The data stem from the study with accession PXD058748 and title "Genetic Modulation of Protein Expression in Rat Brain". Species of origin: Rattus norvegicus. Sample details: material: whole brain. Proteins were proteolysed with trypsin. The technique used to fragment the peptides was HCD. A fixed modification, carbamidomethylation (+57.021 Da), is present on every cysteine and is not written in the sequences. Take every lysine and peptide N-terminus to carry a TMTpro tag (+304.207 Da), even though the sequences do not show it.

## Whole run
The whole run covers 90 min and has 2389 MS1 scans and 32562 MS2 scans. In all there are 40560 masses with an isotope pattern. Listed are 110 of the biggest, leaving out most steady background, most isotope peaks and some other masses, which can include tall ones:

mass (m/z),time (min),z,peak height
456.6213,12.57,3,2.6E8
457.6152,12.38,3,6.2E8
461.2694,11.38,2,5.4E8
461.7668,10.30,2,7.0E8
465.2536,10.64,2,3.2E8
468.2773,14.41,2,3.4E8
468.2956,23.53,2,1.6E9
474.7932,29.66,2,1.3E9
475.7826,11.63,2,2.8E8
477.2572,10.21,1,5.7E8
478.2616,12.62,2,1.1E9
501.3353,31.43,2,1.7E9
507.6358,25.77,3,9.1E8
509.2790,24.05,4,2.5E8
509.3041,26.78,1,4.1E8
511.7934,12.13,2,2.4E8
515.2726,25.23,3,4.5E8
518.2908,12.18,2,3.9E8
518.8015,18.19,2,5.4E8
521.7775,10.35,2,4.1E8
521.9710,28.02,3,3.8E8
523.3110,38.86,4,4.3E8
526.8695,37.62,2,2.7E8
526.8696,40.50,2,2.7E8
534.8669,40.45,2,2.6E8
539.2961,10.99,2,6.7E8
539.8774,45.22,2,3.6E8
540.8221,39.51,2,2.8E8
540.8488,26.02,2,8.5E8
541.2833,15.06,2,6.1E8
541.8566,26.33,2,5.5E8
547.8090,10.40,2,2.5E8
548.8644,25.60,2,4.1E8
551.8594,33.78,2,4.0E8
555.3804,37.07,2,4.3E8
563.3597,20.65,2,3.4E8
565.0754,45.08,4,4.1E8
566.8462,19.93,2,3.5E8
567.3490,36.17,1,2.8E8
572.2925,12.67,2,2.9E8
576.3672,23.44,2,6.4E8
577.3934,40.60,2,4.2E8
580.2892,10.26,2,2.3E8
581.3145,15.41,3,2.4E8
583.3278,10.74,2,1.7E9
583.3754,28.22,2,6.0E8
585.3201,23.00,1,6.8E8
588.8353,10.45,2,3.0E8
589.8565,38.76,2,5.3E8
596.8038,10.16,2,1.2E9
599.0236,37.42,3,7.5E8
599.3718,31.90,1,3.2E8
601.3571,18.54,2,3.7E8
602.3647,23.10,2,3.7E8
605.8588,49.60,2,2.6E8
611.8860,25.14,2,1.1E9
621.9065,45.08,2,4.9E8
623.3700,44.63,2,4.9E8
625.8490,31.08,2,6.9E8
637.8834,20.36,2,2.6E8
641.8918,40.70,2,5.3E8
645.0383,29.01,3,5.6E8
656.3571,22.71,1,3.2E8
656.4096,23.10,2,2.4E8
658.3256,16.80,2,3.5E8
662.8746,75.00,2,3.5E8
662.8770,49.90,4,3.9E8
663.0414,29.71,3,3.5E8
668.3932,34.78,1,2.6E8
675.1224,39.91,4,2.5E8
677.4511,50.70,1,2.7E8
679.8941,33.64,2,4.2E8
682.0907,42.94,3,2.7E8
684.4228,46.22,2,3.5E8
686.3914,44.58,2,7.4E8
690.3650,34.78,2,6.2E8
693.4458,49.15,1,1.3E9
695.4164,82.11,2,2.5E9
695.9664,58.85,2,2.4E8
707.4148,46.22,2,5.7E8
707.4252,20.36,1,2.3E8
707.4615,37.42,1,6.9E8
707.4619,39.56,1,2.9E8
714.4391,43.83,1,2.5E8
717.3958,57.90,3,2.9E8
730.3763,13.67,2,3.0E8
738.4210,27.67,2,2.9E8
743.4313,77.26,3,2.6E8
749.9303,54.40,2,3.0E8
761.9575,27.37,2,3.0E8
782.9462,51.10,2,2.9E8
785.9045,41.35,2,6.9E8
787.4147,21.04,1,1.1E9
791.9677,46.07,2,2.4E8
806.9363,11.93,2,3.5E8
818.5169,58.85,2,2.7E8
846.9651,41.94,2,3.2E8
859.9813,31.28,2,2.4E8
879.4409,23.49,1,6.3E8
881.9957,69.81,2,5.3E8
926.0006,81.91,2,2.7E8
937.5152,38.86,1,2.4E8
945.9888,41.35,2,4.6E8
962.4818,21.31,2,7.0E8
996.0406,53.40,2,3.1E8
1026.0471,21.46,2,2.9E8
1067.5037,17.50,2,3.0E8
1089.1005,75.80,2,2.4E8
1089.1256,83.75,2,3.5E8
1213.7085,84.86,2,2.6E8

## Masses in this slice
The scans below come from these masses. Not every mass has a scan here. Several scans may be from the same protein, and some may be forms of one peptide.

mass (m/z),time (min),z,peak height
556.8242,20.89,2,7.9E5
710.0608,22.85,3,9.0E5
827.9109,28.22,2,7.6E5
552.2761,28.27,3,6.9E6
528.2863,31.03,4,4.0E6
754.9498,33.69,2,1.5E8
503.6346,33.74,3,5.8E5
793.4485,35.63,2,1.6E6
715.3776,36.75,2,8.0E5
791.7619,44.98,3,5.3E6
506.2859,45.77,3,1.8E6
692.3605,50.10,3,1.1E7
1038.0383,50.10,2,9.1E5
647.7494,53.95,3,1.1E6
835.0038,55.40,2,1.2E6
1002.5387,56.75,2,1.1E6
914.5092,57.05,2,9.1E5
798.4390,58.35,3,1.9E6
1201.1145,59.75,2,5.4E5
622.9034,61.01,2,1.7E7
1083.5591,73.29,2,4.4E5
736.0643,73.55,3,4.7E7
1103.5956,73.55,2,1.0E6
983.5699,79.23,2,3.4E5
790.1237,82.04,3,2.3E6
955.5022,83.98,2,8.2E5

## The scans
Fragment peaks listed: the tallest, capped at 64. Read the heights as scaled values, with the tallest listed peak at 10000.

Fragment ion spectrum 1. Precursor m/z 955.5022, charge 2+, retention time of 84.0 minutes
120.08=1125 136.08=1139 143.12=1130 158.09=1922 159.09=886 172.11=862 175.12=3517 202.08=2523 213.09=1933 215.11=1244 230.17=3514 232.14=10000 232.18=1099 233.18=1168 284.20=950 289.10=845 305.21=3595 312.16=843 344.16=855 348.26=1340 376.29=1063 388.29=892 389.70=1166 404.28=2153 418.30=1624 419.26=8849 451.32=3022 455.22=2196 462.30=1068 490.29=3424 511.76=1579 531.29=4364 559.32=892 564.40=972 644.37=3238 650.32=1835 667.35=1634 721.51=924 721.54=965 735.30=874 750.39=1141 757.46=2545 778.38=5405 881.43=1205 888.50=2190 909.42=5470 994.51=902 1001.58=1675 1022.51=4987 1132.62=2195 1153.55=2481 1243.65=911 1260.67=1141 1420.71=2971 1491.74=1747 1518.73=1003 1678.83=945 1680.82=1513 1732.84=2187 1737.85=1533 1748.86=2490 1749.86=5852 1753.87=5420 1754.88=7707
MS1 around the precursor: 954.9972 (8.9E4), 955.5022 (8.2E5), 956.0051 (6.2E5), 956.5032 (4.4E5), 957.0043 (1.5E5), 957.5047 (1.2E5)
Top hit: NACQMLMILGLEGR (confidence 99%)
From: Cullin-3 (Cul3, B5DF89)
Fragment ions:
y1	175.12
y2	232.14
y5	531.29
y6	644.37
y7	757.46
y8	888.50
y9	1001.58
y10	1132.62
y11	1260.67
y12	1420.71
y13	1491.74
b1	419.26
b2	490.29
b3	650.32
b4	778.38
b5	909.42
b6	1022.51
b7	1153.55
y1-NH3	158.09
y2-NH3	215.11
y3-NH3	344.16
y11-NH3	1243.65
a2	462.30
a4	750.39
a5	881.43
a6	994.51
int. ILG	284.20
int. CQ	289.10
intact tag	305.21

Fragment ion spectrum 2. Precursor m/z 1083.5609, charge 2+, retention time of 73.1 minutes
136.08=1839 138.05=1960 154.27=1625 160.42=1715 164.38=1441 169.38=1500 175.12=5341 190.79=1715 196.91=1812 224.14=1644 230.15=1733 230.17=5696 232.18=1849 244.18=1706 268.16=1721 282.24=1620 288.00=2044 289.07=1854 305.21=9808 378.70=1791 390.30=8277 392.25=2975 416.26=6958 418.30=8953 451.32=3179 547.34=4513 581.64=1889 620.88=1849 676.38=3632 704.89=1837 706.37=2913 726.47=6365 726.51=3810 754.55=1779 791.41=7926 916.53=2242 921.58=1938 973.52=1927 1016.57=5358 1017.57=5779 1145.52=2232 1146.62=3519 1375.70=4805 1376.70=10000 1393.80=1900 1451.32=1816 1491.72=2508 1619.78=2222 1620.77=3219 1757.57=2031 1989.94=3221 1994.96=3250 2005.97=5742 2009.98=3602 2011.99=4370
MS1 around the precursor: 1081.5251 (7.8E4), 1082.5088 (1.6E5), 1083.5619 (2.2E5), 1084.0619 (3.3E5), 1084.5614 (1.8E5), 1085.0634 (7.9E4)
Top hit: LEEDTEETSGLLEQLR (confidence 90%)
From: Golgin A3 (Golga3, D3ZLD5)
Fragment ions:
y1	175.12
y3	416.26
y9	1016.57
y12	1375.70
y14	1619.78
b1	418.30
b2	547.34
b3	676.38
b4	791.41
a1	390.30
intact tag	305.21
y9+i	1017.57

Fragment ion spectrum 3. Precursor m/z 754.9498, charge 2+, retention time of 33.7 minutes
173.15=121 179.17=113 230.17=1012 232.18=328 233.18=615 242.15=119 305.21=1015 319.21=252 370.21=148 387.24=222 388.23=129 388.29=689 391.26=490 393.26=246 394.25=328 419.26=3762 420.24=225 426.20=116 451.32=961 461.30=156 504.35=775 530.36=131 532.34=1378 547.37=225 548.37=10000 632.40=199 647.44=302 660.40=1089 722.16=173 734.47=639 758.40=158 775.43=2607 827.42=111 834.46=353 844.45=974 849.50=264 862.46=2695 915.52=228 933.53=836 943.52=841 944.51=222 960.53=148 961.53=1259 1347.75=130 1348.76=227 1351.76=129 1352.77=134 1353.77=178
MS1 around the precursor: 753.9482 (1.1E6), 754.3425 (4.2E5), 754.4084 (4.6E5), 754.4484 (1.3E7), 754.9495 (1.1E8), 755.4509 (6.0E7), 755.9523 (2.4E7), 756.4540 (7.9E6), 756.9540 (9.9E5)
Top hit: NIQDSVPK (confidence 99%)
From: Dynamin-1-like protein (Dnm1l, O35303)
Fragment ions:
y1	451.32
y2	548.37
y3	647.44
y4	734.47
y5	849.50
b1	419.26
b2	532.34
b3	660.40
b4	775.43
b5	862.46
b6	961.53
y2-H2O	530.36
y6-NH3	960.53
b4-NH3	758.40
b5-H2O	844.45
b6-H2O	943.52
b6-NH3	944.51
a1	391.26
a2	504.35
a3	632.40
a5	834.46
a6	933.53
int. IQ	242.15
intact tag	305.21

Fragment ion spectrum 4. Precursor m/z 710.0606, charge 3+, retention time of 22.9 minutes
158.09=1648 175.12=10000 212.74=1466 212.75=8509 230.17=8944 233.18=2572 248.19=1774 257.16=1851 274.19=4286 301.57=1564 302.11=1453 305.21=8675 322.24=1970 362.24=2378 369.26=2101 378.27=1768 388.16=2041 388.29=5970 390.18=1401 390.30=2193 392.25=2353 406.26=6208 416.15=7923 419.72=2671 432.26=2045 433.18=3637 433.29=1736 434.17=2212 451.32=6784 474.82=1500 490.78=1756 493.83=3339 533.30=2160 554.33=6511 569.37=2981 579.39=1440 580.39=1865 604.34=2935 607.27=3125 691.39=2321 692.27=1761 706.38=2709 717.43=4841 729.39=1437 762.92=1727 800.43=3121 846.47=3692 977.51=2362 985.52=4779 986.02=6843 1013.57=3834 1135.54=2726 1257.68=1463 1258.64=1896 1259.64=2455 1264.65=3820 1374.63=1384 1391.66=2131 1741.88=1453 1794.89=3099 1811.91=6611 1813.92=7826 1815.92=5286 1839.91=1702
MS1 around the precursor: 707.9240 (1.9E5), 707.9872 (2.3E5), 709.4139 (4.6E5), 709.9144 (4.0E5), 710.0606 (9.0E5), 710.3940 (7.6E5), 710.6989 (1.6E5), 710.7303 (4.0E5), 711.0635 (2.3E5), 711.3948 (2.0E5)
Top hit: KQQCEELATGTVR (confidence 99%)
From: Sorting nexin-4 (Snx4, A0A8I6AAD8)
Fragment ions:
y1	175.12
y2	274.19
y4	432.26
y5	533.30
y6	604.34
y7	717.43
y8	846.47
y10	1135.54
y12	1391.66
b1²⁺	369.26
b2²⁺	433.29
b6²⁺	706.38
b7²⁺	762.92
y1-NH3	158.09
y2-NH3	257.16
y12-NH3	1374.63
intact tag	305.21

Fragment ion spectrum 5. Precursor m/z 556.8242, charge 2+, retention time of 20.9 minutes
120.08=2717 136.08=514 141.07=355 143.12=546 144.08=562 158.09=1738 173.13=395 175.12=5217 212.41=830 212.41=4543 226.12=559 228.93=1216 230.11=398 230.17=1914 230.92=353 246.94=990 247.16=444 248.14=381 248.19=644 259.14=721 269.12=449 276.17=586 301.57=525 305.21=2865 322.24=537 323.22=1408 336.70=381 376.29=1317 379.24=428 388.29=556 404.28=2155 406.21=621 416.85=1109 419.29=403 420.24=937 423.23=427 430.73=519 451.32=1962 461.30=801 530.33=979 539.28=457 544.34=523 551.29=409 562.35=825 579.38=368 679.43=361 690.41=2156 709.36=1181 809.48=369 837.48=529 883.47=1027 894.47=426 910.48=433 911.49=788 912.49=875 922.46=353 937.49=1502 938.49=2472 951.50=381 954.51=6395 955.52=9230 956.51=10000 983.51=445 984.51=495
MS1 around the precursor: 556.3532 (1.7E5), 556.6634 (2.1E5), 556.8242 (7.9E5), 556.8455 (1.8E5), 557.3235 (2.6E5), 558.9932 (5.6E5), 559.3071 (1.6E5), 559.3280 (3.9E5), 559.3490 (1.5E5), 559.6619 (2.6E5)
Top hit: VGTQFTR (confidence 90%)
From: Broad substrate specificity ATP-binding cassette transporter ABCG2 (Abcg2, Q80W57)
Fragment ions:
y1	175.12
y2	276.17
y3	423.23
y4	551.29
y6	709.36
b1	404.28
b2	461.30
b3	562.35
b4	690.41
b5	837.48
y1-NH3	158.09
y2-NH3	259.14
y3-NH3	406.21
b3-H2O	544.34
a1	376.29
a5	809.48
imm. F	120.08
intact tag	305.21

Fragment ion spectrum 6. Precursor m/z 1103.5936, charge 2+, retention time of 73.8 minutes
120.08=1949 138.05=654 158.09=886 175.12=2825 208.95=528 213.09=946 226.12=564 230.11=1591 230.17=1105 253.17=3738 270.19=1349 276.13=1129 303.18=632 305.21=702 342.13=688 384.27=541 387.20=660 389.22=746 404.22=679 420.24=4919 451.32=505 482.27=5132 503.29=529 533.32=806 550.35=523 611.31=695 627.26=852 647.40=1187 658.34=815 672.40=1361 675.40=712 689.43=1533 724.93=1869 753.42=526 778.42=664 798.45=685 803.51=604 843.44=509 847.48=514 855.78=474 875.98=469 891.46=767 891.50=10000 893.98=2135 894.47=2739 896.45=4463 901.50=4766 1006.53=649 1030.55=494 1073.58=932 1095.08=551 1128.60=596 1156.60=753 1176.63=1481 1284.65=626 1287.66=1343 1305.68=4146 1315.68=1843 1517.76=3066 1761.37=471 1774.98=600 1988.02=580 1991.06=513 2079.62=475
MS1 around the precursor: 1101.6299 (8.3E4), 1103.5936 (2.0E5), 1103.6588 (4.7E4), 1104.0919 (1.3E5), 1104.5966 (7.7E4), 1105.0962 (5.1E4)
Top hit: DLRPDEVADLFQVTQR (confidence 99%)
From: Bis(5'-adenosyl)-triphosphatase (Fhit, Q9JIX3)
Fragment ions:
y1	175.12
y2	303.18
y3	404.22
y4	503.29
y6	778.42
y7	891.50
y8	1006.53
y10	1176.63
y11	1305.68
y13	1517.76
y15²⁺	893.98
b1	420.24
b2	533.32
b3	689.43
b5	901.50
b6	1030.55
b9	1315.68
b9²⁺	658.34
y1-NH3	158.09
y3-NH3	387.20
y11-H2O	1287.66
b3-NH3	672.40
b12-H2O²⁺	843.44
precursor-NH3²⁺	1095.08
int. PD	213.09
int. TQ	230.11
int. LR	270.19
int. FQ	276.13
int. PDE	342.13
int. LFQ	389.22
int. LRPD	482.27
int. PDEVAD	627.26
imm. F	120.08
intact tag	305.21
y15²⁺+i	894.47

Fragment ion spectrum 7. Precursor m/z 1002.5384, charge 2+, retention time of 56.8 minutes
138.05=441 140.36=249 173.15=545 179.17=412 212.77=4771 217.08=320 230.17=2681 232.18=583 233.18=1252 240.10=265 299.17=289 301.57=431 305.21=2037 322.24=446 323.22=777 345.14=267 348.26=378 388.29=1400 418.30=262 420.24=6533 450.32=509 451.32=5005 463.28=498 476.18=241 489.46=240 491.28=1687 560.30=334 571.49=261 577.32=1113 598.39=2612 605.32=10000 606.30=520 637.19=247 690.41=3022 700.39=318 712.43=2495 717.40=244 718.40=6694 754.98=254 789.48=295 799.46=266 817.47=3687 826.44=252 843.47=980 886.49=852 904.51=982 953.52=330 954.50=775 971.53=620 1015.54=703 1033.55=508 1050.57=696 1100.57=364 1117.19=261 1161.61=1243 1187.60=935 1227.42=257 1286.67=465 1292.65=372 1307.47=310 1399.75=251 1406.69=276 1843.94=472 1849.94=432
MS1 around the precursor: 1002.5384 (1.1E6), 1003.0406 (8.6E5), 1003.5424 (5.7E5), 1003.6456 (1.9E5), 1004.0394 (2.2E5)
Top hit: DANIVSEQMNFK (confidence 99%)
From: Calmodulin-regulated spectrin-associated protein 1 (Camsap1, D3Z8E6)
Fragment ions:
y1	451.32
y2	598.39
y3	712.43
y4	843.47
y5	971.53
y6	1100.57
y7	1187.60
y8	1286.67
y9	1399.75
b1	420.24
b2	491.28
b3	605.32
b4	718.40
b5	817.47
b6	904.51
b7	1033.55
b8	1161.61
b9	1292.65
b10	1406.69
y4-NH3	826.44
y5-NH3	954.50
b5-H2O	799.46
b6-H2O	886.49
b7-H2O	1015.54
a2	463.28
a3	577.32
a4	690.41
a5	789.48
int. SE	217.08
int. ANI	299.17
int. SEQ	345.14
int. SEQM	476.18
intact tag	305.21

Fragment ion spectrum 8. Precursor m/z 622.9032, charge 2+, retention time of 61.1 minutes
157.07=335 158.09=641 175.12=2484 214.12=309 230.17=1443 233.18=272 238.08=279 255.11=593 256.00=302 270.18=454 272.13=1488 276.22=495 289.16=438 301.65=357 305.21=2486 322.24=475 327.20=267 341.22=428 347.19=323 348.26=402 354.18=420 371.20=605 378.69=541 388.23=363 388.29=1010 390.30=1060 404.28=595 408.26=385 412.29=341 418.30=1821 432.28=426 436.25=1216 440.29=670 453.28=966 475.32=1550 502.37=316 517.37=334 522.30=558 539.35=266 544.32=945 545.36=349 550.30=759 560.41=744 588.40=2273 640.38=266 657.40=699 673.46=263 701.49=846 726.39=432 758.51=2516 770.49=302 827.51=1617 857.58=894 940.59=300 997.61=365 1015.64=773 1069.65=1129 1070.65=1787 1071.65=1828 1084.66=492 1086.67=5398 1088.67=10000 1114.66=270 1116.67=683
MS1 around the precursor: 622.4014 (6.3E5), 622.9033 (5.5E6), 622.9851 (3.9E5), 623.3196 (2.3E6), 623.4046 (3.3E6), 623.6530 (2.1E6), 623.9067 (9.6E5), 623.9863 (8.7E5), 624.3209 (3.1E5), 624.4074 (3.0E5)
Top hit: LGIIGVVNR (confidence 99%)
From: Dynamin-1-like protein (Dnm1l, O35303)
Fragment ions:
y1	175.12
y2	289.16
y3	388.23
y5	544.32
y6	657.40
y7	770.49
y8	827.51
b1	418.30
b2	475.32
b3	588.40
b4	701.49
b5	758.51
b6	857.58
y1-NH3	158.09
y2-NH3	272.13
y3-NH3	371.20
y6-NH3	640.38
a1	390.30
a3	560.41
int. IGV	270.18
int. GIIG	341.22
intact tag	305.21

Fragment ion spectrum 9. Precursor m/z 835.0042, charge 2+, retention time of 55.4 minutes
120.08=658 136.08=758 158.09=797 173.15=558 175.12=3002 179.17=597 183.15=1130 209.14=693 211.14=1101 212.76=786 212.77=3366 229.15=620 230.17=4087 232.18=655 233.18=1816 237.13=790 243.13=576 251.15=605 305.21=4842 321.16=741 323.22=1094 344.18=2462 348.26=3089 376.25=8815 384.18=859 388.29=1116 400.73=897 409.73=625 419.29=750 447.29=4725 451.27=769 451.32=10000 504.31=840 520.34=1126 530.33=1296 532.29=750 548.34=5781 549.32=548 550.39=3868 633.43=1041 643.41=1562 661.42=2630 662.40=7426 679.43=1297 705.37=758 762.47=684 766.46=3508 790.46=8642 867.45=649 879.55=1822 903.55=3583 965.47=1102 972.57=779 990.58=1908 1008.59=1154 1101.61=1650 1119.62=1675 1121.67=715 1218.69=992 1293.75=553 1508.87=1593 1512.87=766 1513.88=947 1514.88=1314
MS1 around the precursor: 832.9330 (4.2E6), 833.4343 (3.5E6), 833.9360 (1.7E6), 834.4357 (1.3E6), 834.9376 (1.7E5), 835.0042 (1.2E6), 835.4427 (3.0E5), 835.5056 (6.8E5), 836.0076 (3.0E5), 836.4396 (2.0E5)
Top hit: AATLELSEVK (confidence 99%)
From: Golgin A3 (Golga3, D3ZLD5)
Fragment ions:
y1	451.32
y2	550.39
y3	679.43
y4	766.46
y5	879.55
y6	1008.59
y7	1121.67
y9	1293.75
b1	376.25
b2	447.29
b3	548.34
b4	661.42
b5	790.46
b6	903.55
b7	990.58
b8	1119.62
b9	1218.69
y3-NH3	662.40
b3-H2O	530.33
b4-H2O	643.41
b7-H2O	972.57
b8-H2O	1101.61
a1	348.26
a2	419.29
a3	520.34
a4	633.43
a5	762.47
int. LE	243.13
intact tag	305.21

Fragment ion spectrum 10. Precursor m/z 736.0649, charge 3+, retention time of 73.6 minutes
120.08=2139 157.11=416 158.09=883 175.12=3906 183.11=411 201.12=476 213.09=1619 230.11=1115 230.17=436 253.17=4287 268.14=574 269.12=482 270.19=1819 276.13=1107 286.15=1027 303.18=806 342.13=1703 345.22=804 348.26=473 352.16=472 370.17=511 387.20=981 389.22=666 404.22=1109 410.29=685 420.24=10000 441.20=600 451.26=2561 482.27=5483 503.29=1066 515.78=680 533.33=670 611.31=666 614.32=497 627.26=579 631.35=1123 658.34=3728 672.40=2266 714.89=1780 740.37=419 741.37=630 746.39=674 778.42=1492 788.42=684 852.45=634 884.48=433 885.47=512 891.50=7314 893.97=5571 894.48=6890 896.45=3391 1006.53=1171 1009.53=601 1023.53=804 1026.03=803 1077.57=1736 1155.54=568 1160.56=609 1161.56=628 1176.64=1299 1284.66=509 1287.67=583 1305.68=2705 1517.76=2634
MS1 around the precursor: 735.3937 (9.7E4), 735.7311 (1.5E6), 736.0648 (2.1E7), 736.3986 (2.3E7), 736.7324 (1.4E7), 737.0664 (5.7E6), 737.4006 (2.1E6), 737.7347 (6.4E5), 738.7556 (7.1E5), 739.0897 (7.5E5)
Same neutral mass as scan 6, at another charge and at about the same time. The peaks in common include that scan's y4, y6, y7, y8, y10, y11, y13 and y15²⁺.
Top hit: DLRPDEVADLFQVTQR (confidence 99%)
From: Bis(5'-adenosyl)-triphosphatase (Fhit, Q9JIX3)
Fragment ions:
y1	175.12
y2	303.18
y3	404.22
y4	503.29
y5	631.35
y6	778.42
y7	891.50
y8	1006.53
y9	1077.57
y10	1176.64
y11	1305.68
y13	1517.76
y15²⁺	893.97
b1	420.24
b2	533.33
b3²⁺	345.22
b5²⁺	451.26
b6²⁺	515.78
b9²⁺	658.34
b10²⁺	714.89
b11²⁺	788.42
b12²⁺	852.45
y1-H2O	157.11
y1-NH3	158.09
y2-NH3	286.15
y3-NH3	387.20
y5-NH3	614.32
y11-H2O	1287.67
b3-NH3	672.40
b5-NH3	884.48
int. VT-H2O	183.11
int. VT	201.12
int. PD	213.09
int. TQ	230.11
int. LR	270.19
int. FQ	276.13
int. PDE	342.13
int. LFQ	389.22
int. PDEV	441.20
int. LRPD	482.27
int. PDEVAD	627.26
imm. F	120.08
y15²⁺+i	894.48

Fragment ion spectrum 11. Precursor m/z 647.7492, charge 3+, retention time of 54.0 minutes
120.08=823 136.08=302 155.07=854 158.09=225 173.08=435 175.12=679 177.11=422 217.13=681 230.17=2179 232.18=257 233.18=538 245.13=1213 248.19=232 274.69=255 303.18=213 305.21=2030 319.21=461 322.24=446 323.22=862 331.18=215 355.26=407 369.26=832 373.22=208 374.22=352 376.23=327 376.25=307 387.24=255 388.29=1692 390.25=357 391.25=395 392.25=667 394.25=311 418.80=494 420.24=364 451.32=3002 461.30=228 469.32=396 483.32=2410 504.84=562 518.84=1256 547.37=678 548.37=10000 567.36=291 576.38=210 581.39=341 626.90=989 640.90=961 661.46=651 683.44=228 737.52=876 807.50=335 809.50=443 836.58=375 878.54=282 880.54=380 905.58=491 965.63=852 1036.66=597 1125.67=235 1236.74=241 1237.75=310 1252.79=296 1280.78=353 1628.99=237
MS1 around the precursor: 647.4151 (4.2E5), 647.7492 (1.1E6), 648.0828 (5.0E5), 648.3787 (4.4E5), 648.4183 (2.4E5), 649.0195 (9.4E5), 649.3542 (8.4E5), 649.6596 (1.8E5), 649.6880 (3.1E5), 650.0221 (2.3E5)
Top hit: KVEAPFIPK (confidence 99%)
From: cAMP-dependent protein kinase catalytic subunit beta (Prkacb, P68182) (or a close relative)
Fragment ions:
y1	451.32
y2	548.37
y2²⁺	274.69
y3	661.46
y5	905.58
b1	737.52
b1²⁺	369.26
b2	836.58
b2²⁺	418.80
b3	965.63
b3²⁺	483.32
b4	1036.66
b4²⁺	518.84
b5²⁺	567.36
b6	1280.78
b6²⁺	640.90
a6	1252.79
int. PF-CO	217.13
int. PF	245.13
imm. F	120.08
intact tag	305.21

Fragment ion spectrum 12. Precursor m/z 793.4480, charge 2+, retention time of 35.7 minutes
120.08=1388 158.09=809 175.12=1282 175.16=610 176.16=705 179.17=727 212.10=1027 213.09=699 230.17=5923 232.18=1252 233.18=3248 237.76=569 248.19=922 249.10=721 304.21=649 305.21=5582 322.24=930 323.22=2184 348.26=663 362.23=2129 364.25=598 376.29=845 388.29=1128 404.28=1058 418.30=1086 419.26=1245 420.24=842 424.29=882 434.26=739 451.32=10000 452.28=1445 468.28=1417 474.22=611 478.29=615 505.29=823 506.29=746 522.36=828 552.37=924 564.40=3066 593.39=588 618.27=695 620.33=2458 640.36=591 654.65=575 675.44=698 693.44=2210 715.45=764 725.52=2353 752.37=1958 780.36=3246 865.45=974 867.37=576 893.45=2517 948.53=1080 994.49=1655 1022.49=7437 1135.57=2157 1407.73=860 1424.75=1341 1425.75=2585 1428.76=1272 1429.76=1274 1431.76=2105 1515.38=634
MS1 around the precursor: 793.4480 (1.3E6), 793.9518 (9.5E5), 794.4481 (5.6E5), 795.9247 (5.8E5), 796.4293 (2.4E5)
Top hit: GGSNCLEIK (confidence 99%)
From: 1-phosphatidylinositol 4,5-bisphosphate phosphodiesterase beta-4 (Plcb4, Q9QW07)
Fragment ions:
y1	451.32
y2	564.40
y3	693.44
b1	362.23
b2	419.26
b3	506.29
b4	620.33
b5	780.36
b6	893.45
b7	1022.49
b8	1135.57
y3-H2O	675.44
a3	478.29
a5	752.37
a6	865.45
a7	994.49
intact tag	305.21

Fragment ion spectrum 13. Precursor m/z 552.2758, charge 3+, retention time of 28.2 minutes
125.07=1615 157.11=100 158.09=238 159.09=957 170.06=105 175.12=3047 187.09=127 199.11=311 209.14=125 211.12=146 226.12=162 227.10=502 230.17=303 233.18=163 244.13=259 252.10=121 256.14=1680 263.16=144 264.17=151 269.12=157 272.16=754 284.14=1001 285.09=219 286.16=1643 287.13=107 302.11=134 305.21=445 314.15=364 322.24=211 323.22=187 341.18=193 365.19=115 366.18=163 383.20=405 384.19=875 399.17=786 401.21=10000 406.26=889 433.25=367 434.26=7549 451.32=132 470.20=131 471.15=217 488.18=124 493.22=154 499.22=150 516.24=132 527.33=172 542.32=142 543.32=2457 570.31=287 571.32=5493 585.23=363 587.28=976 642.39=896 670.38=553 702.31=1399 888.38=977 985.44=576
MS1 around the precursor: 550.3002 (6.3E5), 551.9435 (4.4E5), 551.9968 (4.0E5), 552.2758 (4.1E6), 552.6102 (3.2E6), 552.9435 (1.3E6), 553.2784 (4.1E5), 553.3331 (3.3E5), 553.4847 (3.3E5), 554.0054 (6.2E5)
Top hit: EHVPWDADPER (confidence 99%)
From: Voltage-dependent P/Q-type calcium channel subunit alpha-1A (Cacna1a, P54282)
Fragment ions:
y1	175.12
y3	401.21
y4	516.24
y5	587.28
y6	702.31
y7	888.38
y8	985.44
y8²⁺	493.22
b1	434.26
b2	571.32
b2²⁺	286.16
b3	670.38
y1-H2O	157.11
y1-NH3	158.09
y2-NH3	287.13
y3-H2O	383.20
y3-NH3	384.19
y4-NH3	499.22
a1	406.26
a2	543.32
a3	642.39
int. PE-CO	199.11
int. PE	227.10
int. PW-CO	256.14
int. PW	284.14
int. WD	302.11
int. PWD	399.17
int. PWDA	470.20
int. WDAD	488.18
int. PWDAD	585.23
imm. W	159.09
intact tag	305.21

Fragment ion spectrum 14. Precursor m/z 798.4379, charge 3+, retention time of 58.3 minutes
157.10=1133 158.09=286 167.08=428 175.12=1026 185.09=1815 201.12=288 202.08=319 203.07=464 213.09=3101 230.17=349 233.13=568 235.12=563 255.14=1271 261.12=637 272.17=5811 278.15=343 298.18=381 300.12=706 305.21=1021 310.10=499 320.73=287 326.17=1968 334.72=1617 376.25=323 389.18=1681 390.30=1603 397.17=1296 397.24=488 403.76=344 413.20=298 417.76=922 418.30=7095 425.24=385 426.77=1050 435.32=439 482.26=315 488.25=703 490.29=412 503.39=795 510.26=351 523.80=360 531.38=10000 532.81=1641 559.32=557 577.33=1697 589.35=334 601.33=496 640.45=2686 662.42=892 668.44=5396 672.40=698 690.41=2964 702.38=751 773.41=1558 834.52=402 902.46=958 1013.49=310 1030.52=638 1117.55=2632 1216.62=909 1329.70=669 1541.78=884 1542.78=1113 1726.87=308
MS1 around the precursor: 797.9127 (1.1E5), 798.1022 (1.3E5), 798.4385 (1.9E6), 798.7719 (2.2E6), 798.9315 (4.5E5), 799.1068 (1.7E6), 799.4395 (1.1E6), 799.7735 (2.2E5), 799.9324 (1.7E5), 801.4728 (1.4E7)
Top hit: LLHPSPDLVSQEATLSEPR (confidence 99%)
From: C-Maf-inducing protein (Cmip, A0A0G2JYB9)
Fragment ions:
y1	175.12
y2	272.17
y4	488.25
y5	601.33
y6	702.38
y7	773.41
y8	902.46
y9	1030.52
y10	1117.55
y11	1216.62
y12	1329.70
y14	1541.78
b1	418.30
b2	531.38
b3	668.44
b3²⁺	334.72
b5²⁺	426.77
b7²⁺	532.81
b8²⁺	589.35
y1-NH3	158.09
y2-NH3	255.14
y9-NH3	1013.49
b5-H2O	834.52
b5-H2O²⁺	417.76
b7-H2O²⁺	523.80
a1	390.30
a2	503.39
a3	640.45
int. PS-CO	157.10
int. PS-H2O	167.08
int. PS	185.09
int. LS	201.12
int. PD	213.09
int. HP	235.12
int. SPD	300.12
int. PDL	326.17
int. PSPD	397.17
int. SPDL	413.20
int. PDLV	425.24
int. PSPDL	510.26
intact tag	305.21
y14+i	1542.78

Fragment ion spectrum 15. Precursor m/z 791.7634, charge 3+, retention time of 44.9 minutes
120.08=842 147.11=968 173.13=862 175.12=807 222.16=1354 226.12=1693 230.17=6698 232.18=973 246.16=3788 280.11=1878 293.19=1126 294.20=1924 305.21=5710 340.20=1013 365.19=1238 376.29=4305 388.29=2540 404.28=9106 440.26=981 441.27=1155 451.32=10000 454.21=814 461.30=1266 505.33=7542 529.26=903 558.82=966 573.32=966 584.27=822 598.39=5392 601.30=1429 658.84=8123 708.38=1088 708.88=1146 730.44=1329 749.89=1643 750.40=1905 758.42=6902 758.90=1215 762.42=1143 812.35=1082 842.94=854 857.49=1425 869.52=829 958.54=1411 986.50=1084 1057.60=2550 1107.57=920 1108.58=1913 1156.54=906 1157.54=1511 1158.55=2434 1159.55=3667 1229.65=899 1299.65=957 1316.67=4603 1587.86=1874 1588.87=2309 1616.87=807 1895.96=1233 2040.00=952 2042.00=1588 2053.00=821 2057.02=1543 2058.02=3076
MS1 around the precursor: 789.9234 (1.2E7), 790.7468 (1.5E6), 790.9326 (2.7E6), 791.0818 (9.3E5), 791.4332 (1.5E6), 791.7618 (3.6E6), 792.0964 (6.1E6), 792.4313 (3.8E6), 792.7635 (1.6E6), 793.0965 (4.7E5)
Top hit: VTPQREEGDVTVCFK (confidence 99%)
From: Dynactin subunit 4 (Dctn4, Q9QUR2)
Fragment ions:
y1	451.32
y2	598.39
y3	758.42
y4	857.49
y5	958.54
y6	1057.60
y8	1229.65
b1	404.28
b2	505.33
b4	730.44
b9	1316.67
b9²⁺	658.84
b10²⁺	708.38
b11²⁺	758.90
b5-NH3	869.52
b9-NH3	1299.65
b11-H2O²⁺	749.89
a1	376.29
int. PQ	226.12
imm. F	120.08
intact tag	305.21
b10²⁺+i	708.88
b11-H2O²⁺+i	750.40

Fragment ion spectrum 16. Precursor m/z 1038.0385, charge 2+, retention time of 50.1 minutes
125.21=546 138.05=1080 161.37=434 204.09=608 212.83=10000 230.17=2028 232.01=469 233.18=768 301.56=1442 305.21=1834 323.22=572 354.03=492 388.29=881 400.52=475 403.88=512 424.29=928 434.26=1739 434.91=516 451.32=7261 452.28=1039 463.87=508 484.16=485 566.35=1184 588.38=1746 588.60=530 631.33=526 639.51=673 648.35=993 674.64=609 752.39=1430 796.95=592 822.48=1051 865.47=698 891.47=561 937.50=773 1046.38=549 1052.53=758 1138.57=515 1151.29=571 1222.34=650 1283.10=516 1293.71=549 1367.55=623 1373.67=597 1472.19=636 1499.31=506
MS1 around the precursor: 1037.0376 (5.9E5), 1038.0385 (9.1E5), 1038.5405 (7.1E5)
Top hit: FGNELSADDFSHK (confidence 99%)
From: 1-phosphatidylinositol 4,5-bisphosphate phosphodiesterase beta-4 (Plcb4, Q9QW07)
Fragment ions:
y1	451.32
y2	588.38
y4	822.48
y5	937.50
y6	1052.53
b1	452.28
b4	752.39
b5	865.47
b8	1138.57
a1	424.29
intact tag	305.21

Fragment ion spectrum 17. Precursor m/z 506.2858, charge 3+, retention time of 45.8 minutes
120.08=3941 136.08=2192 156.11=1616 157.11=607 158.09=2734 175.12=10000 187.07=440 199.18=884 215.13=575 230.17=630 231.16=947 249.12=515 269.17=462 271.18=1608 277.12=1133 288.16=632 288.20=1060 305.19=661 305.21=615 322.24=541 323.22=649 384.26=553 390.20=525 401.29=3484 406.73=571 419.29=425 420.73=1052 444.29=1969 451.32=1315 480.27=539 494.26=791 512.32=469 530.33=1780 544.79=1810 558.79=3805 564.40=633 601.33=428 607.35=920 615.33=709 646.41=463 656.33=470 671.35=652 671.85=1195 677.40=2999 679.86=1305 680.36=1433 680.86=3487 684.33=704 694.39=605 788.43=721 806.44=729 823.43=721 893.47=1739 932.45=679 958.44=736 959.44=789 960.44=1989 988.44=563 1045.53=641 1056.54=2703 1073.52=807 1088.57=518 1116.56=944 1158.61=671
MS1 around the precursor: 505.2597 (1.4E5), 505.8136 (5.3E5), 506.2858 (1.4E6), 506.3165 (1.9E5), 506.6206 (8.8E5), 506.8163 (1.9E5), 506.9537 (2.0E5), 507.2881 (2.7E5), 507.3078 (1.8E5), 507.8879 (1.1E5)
Top hit: RYSEFELLR (confidence 99%)
From: Sorting nexin-4 (Snx4, A0A8I6AAD8)
Fragment ions:
y1	175.12
y2	288.20
y3	401.29
y4	530.33
y5	677.40
y6	806.44
y7	893.47
y8	1056.54
b1²⁺	231.16
b4²⁺	420.73
b5²⁺	494.26
b6	1116.56
b6²⁺	558.79
b7²⁺	615.33
y1-H2O	157.11
y1-NH3	158.09
y2-NH3	271.18
y3-NH3	384.26
y4-H2O	512.32
y6-H2O	788.43
b2-NH3	607.35
b3-NH3	694.39
b4-NH3	823.43
a6	1088.57
int. EF-CO	249.12
int. EF	277.12
int. FEL	390.20
imm. F	120.08
imm. Y	136.08
intact tag	305.21

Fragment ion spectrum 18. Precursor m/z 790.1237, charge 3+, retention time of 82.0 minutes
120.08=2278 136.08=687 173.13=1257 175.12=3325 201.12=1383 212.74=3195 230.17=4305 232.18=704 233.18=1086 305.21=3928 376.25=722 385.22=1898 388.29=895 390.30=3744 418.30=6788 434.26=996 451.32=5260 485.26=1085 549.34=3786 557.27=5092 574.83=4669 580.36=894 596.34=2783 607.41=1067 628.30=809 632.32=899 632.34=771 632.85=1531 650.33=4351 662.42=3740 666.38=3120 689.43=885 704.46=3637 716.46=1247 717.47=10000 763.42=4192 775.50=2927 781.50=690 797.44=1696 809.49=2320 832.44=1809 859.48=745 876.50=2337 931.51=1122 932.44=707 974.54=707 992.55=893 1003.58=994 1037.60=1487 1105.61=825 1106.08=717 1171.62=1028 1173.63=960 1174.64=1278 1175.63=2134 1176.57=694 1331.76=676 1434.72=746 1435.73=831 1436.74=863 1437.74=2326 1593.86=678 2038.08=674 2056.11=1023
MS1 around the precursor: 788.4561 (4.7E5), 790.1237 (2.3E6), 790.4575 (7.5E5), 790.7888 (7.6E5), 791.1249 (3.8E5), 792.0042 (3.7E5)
Top hit: IMLFIDGDRIDAPGVK (confidence 99%)
From: Xaa-Pro aminopeptidase 1 (Xpnpep1, O54975)
Fragment ions:
y1	451.32
y3	607.41
y4	704.46
y5	775.50
y8²⁺	580.36
y10	1331.76
y10²⁺	666.38
b1	418.30
b2	549.34
b3	662.42
b4	809.49
b6	1037.60
b11	1593.86
b11²⁺	797.44
a1	390.30
a4	781.50
int. DRI	385.22
imm. F	120.08
intact tag	305.21

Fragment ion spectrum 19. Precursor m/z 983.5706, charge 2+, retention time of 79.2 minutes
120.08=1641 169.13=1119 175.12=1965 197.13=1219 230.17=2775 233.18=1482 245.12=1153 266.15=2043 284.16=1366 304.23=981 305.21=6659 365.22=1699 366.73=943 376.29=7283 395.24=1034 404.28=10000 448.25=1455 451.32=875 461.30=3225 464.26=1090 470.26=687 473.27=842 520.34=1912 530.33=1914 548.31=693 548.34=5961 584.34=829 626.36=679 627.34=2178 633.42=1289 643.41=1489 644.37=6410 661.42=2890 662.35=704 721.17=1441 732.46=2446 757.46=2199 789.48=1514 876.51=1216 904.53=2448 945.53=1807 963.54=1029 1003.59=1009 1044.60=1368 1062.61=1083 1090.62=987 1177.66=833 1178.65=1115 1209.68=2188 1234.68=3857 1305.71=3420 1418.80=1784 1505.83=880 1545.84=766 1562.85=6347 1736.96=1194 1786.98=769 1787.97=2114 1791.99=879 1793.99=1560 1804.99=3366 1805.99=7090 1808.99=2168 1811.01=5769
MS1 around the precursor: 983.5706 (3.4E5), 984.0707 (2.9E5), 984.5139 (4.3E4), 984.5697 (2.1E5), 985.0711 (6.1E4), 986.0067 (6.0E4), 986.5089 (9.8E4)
Top hit: VGSLAGSSVFLPVSVSR (confidence 99%)
From: Metal transporter (Cnnm1, A0A8I6G7K3)
Fragment ions:
y1	175.12
y4	448.25
y6	644.37
y7	757.46
y8	904.53
y9	1003.59
y10	1090.62
y11	1177.66
y12	1234.68
y13	1305.71
y14	1418.80
y15	1505.83
y16	1562.85
b1	404.28
b2	461.30
b3	548.34
b4	661.42
b5	732.46
b6	789.48
b7	876.51
b8	963.54
b9	1062.61
b10	1209.68
y2-NH3	245.12
y6-H2O	626.36
y6-NH3	627.34
b3-H2O	530.33
b4-H2O	643.41
b8-H2O	945.53
b9-H2O	1044.60
a1	376.29
a3	520.34
a4	633.42
int. PV-CO	169.13
int. PV	197.13
int. PVS-H2O	266.15
int. PVS	284.16
int. PVSVS	470.26
imm. F	120.08
intact tag	305.21
y11+i	1178.65

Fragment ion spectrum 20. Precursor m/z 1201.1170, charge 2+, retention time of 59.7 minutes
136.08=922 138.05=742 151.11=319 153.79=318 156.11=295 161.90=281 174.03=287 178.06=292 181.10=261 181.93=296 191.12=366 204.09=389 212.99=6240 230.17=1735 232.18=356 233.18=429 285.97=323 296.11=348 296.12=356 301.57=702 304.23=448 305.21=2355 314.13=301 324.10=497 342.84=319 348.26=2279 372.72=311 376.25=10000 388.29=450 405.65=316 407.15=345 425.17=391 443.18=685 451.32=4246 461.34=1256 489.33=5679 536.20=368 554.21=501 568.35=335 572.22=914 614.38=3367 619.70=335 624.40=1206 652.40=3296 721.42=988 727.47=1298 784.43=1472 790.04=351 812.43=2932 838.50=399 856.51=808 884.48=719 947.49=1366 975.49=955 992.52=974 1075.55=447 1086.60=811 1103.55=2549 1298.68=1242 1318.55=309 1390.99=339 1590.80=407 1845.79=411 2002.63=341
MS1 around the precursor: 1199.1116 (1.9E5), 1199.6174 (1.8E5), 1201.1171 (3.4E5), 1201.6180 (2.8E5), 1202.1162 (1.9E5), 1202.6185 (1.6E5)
Top hit: ALYCYQPDTEEIYK (confidence 99%)
From: Calmodulin-regulated spectrin-associated protein 1 (Camsap1, D3Z8E6)
Fragment ions:
y1	451.32
y2	614.38
y3	727.47
y4	856.51
y6	1086.60
y8	1298.68
b1	376.25
b2	489.33
b3	652.40
b4	812.43
b5	975.49
b6	1103.55
y4-H2O	838.50
a1	348.26
a2	461.34
a3	624.40
a4	784.43
a5	947.49
a6	1075.55
int. YC-CO	296.11
int. PDT-H2O	296.12
int. PDT	314.13
int. YC	324.10
int. PDTE	443.18
int. PDTEE	572.22
imm. Y	136.08
intact tag	305.21

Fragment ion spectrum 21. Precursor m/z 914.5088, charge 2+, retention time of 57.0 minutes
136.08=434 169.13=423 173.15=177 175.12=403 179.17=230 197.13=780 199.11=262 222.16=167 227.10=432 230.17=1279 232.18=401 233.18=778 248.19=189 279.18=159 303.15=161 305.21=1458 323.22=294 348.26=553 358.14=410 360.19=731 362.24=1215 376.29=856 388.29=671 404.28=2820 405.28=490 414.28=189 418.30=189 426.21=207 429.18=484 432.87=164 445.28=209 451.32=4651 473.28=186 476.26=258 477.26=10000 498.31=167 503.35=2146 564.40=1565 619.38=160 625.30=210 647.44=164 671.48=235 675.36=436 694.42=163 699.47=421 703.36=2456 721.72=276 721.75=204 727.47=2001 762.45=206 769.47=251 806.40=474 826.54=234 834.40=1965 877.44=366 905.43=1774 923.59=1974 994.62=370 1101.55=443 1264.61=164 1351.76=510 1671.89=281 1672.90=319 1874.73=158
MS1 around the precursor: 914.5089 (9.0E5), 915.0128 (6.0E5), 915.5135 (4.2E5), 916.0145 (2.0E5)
Top hit: GDPEMAPVYLK (confidence 99%)
From: E3 ubiquitin-protein ligase (Hectd1, D3ZLS5)
Fragment ions:
y1	451.32
y2	564.40
y3	727.47
y4	826.54
y5	923.59
y6	994.62
y9	1351.76
b1	362.24
b2	477.26
b4	703.36
b5	834.40
b6	905.43
b8	1101.55
b9	1264.61
a4	675.36
a5	806.40
a6	877.44
int. PV-CO	169.13
int. PV	197.13
int. PE-CO	199.11
int. PE	227.10
int. PEM	358.14
int. PVY	360.19
int. PEMA	429.18
int. PVYL	473.28
int. PEMAPV	625.30
imm. Y	136.08
intact tag	305.21

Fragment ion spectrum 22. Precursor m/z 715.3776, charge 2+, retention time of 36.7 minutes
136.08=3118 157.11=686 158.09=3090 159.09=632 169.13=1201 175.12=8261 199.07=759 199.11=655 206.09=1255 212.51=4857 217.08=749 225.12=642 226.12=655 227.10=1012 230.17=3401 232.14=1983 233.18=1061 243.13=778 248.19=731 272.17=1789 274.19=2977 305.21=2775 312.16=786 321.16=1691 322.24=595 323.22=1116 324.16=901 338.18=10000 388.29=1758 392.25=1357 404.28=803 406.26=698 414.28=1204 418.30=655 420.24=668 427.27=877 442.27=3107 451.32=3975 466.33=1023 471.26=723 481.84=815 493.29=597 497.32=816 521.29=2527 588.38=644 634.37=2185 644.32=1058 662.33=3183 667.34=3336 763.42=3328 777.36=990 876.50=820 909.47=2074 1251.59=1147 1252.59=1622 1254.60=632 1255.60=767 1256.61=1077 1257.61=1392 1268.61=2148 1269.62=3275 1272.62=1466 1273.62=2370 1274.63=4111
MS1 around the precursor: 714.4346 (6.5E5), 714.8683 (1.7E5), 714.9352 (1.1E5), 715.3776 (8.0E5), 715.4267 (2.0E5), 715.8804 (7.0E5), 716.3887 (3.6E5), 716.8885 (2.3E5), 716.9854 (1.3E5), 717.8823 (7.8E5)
Top hit: SEIELSEYR (confidence 99%)
From: Unc-79 homolog, NALCN channel complex subunit (Unc79, A0A8I5ZNV0)
Fragment ions:
y1	175.12
y2	338.18
y5	667.34
y7	909.47
b1	392.25
b2	521.29
b3	634.37
b4	763.42
b5	876.50
y1-H2O	157.11
y1-NH3	158.09
y2-NH3	321.16
a2	493.29
imm. Y	136.08
intact tag	305.21

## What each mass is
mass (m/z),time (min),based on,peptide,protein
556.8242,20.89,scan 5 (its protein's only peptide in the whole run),VGTQFTR,Abcg2 (rests on one peptide)
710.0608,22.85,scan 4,KQQCEELATGTVR,Snx4
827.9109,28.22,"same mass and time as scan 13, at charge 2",EHVPWDADPER,Cacna1a
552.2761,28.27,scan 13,EHVPWDADPER,Cacna1a
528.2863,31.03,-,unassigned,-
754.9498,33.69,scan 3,NIQDSVPK,Dnm1l
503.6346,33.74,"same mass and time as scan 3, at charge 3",NIQDSVPK,Dnm1l
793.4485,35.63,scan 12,GGSNCLEIK,Plcb4
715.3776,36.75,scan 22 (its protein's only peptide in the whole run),SEIELSEYR,Unc79 (rests on one peptide)
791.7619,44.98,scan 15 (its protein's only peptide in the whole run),VTPQREEGDVTVCFK,Dctn4 (rests on one peptide)
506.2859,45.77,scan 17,RYSEFELLR,Snx4
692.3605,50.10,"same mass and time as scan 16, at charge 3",FGNELSADDFSHK,Plcb4
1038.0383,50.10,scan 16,FGNELSADDFSHK,Plcb4
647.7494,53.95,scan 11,KVEAPFIPK,Prkacb (or a close relative)
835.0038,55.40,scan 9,AATLELSEVK,Golga3
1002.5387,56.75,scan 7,DANIVSEQMNFK,Camsap1
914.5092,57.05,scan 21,GDPEMAPVYLK,Hectd1
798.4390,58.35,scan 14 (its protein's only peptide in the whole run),LLHPSPDLVSQEATLSEPR,Cmip (rests on one peptide)
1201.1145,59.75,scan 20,ALYCYQPDTEEIYK,Camsap1
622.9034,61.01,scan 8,LGIIGVVNR,Dnm1l
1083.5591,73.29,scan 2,LEEDTEETSGLLEQLR,Golga3
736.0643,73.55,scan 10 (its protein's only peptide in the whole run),DLRPDEVADLFQVTQR,Fhit (rests on one peptide)
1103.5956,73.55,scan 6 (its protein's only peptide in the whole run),DLRPDEVADLFQVTQR,Fhit (rests on one peptide)
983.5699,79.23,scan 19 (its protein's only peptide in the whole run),VGSLAGSSVFLPVSVSR,Cnnm1 (rests on one peptide)
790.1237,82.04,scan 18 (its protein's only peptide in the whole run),IMLFIDGDRIDAPGVK,Xpnpep1 (rests on one peptide)
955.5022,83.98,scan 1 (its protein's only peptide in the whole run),NACQMLMILGLEGR,Cul3 (rests on one peptide)

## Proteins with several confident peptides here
- Scans 2 and 9: 2 peptides of Golgin A3 (Golga3, D3ZLD5). These scans cover residues 795-810 and 1207-1216 of its 1487 residues.
- Scans 3 and 8: 2 peptides of Dynamin-1-like protein (Dnm1l, O35303). These scans cover residues 252-260 and 680-687 of its 755 residues.
- Scans 4 and 17: 2 peptides of Sorting nexin-4 (Snx4, A0A8I6AAD8). These scans cover residues 106-114 and 339-351 of its 461 residues.
- Scans 7 and 20: 2 peptides of Calmodulin-regulated spectrin-associated protein 1 (Camsap1, D3Z8E6). These scans cover residues 1189-1200 and 1527-1540 of its 1604 residues.
- Scans 12 and 16: 2 peptides of 1-phosphatidylinositol 4,5-bisphosphate phosphodiesterase beta-4 (Plcb4, Q9QW07). These scans cover residues 516-528 and 987-995 of its 1175 residues.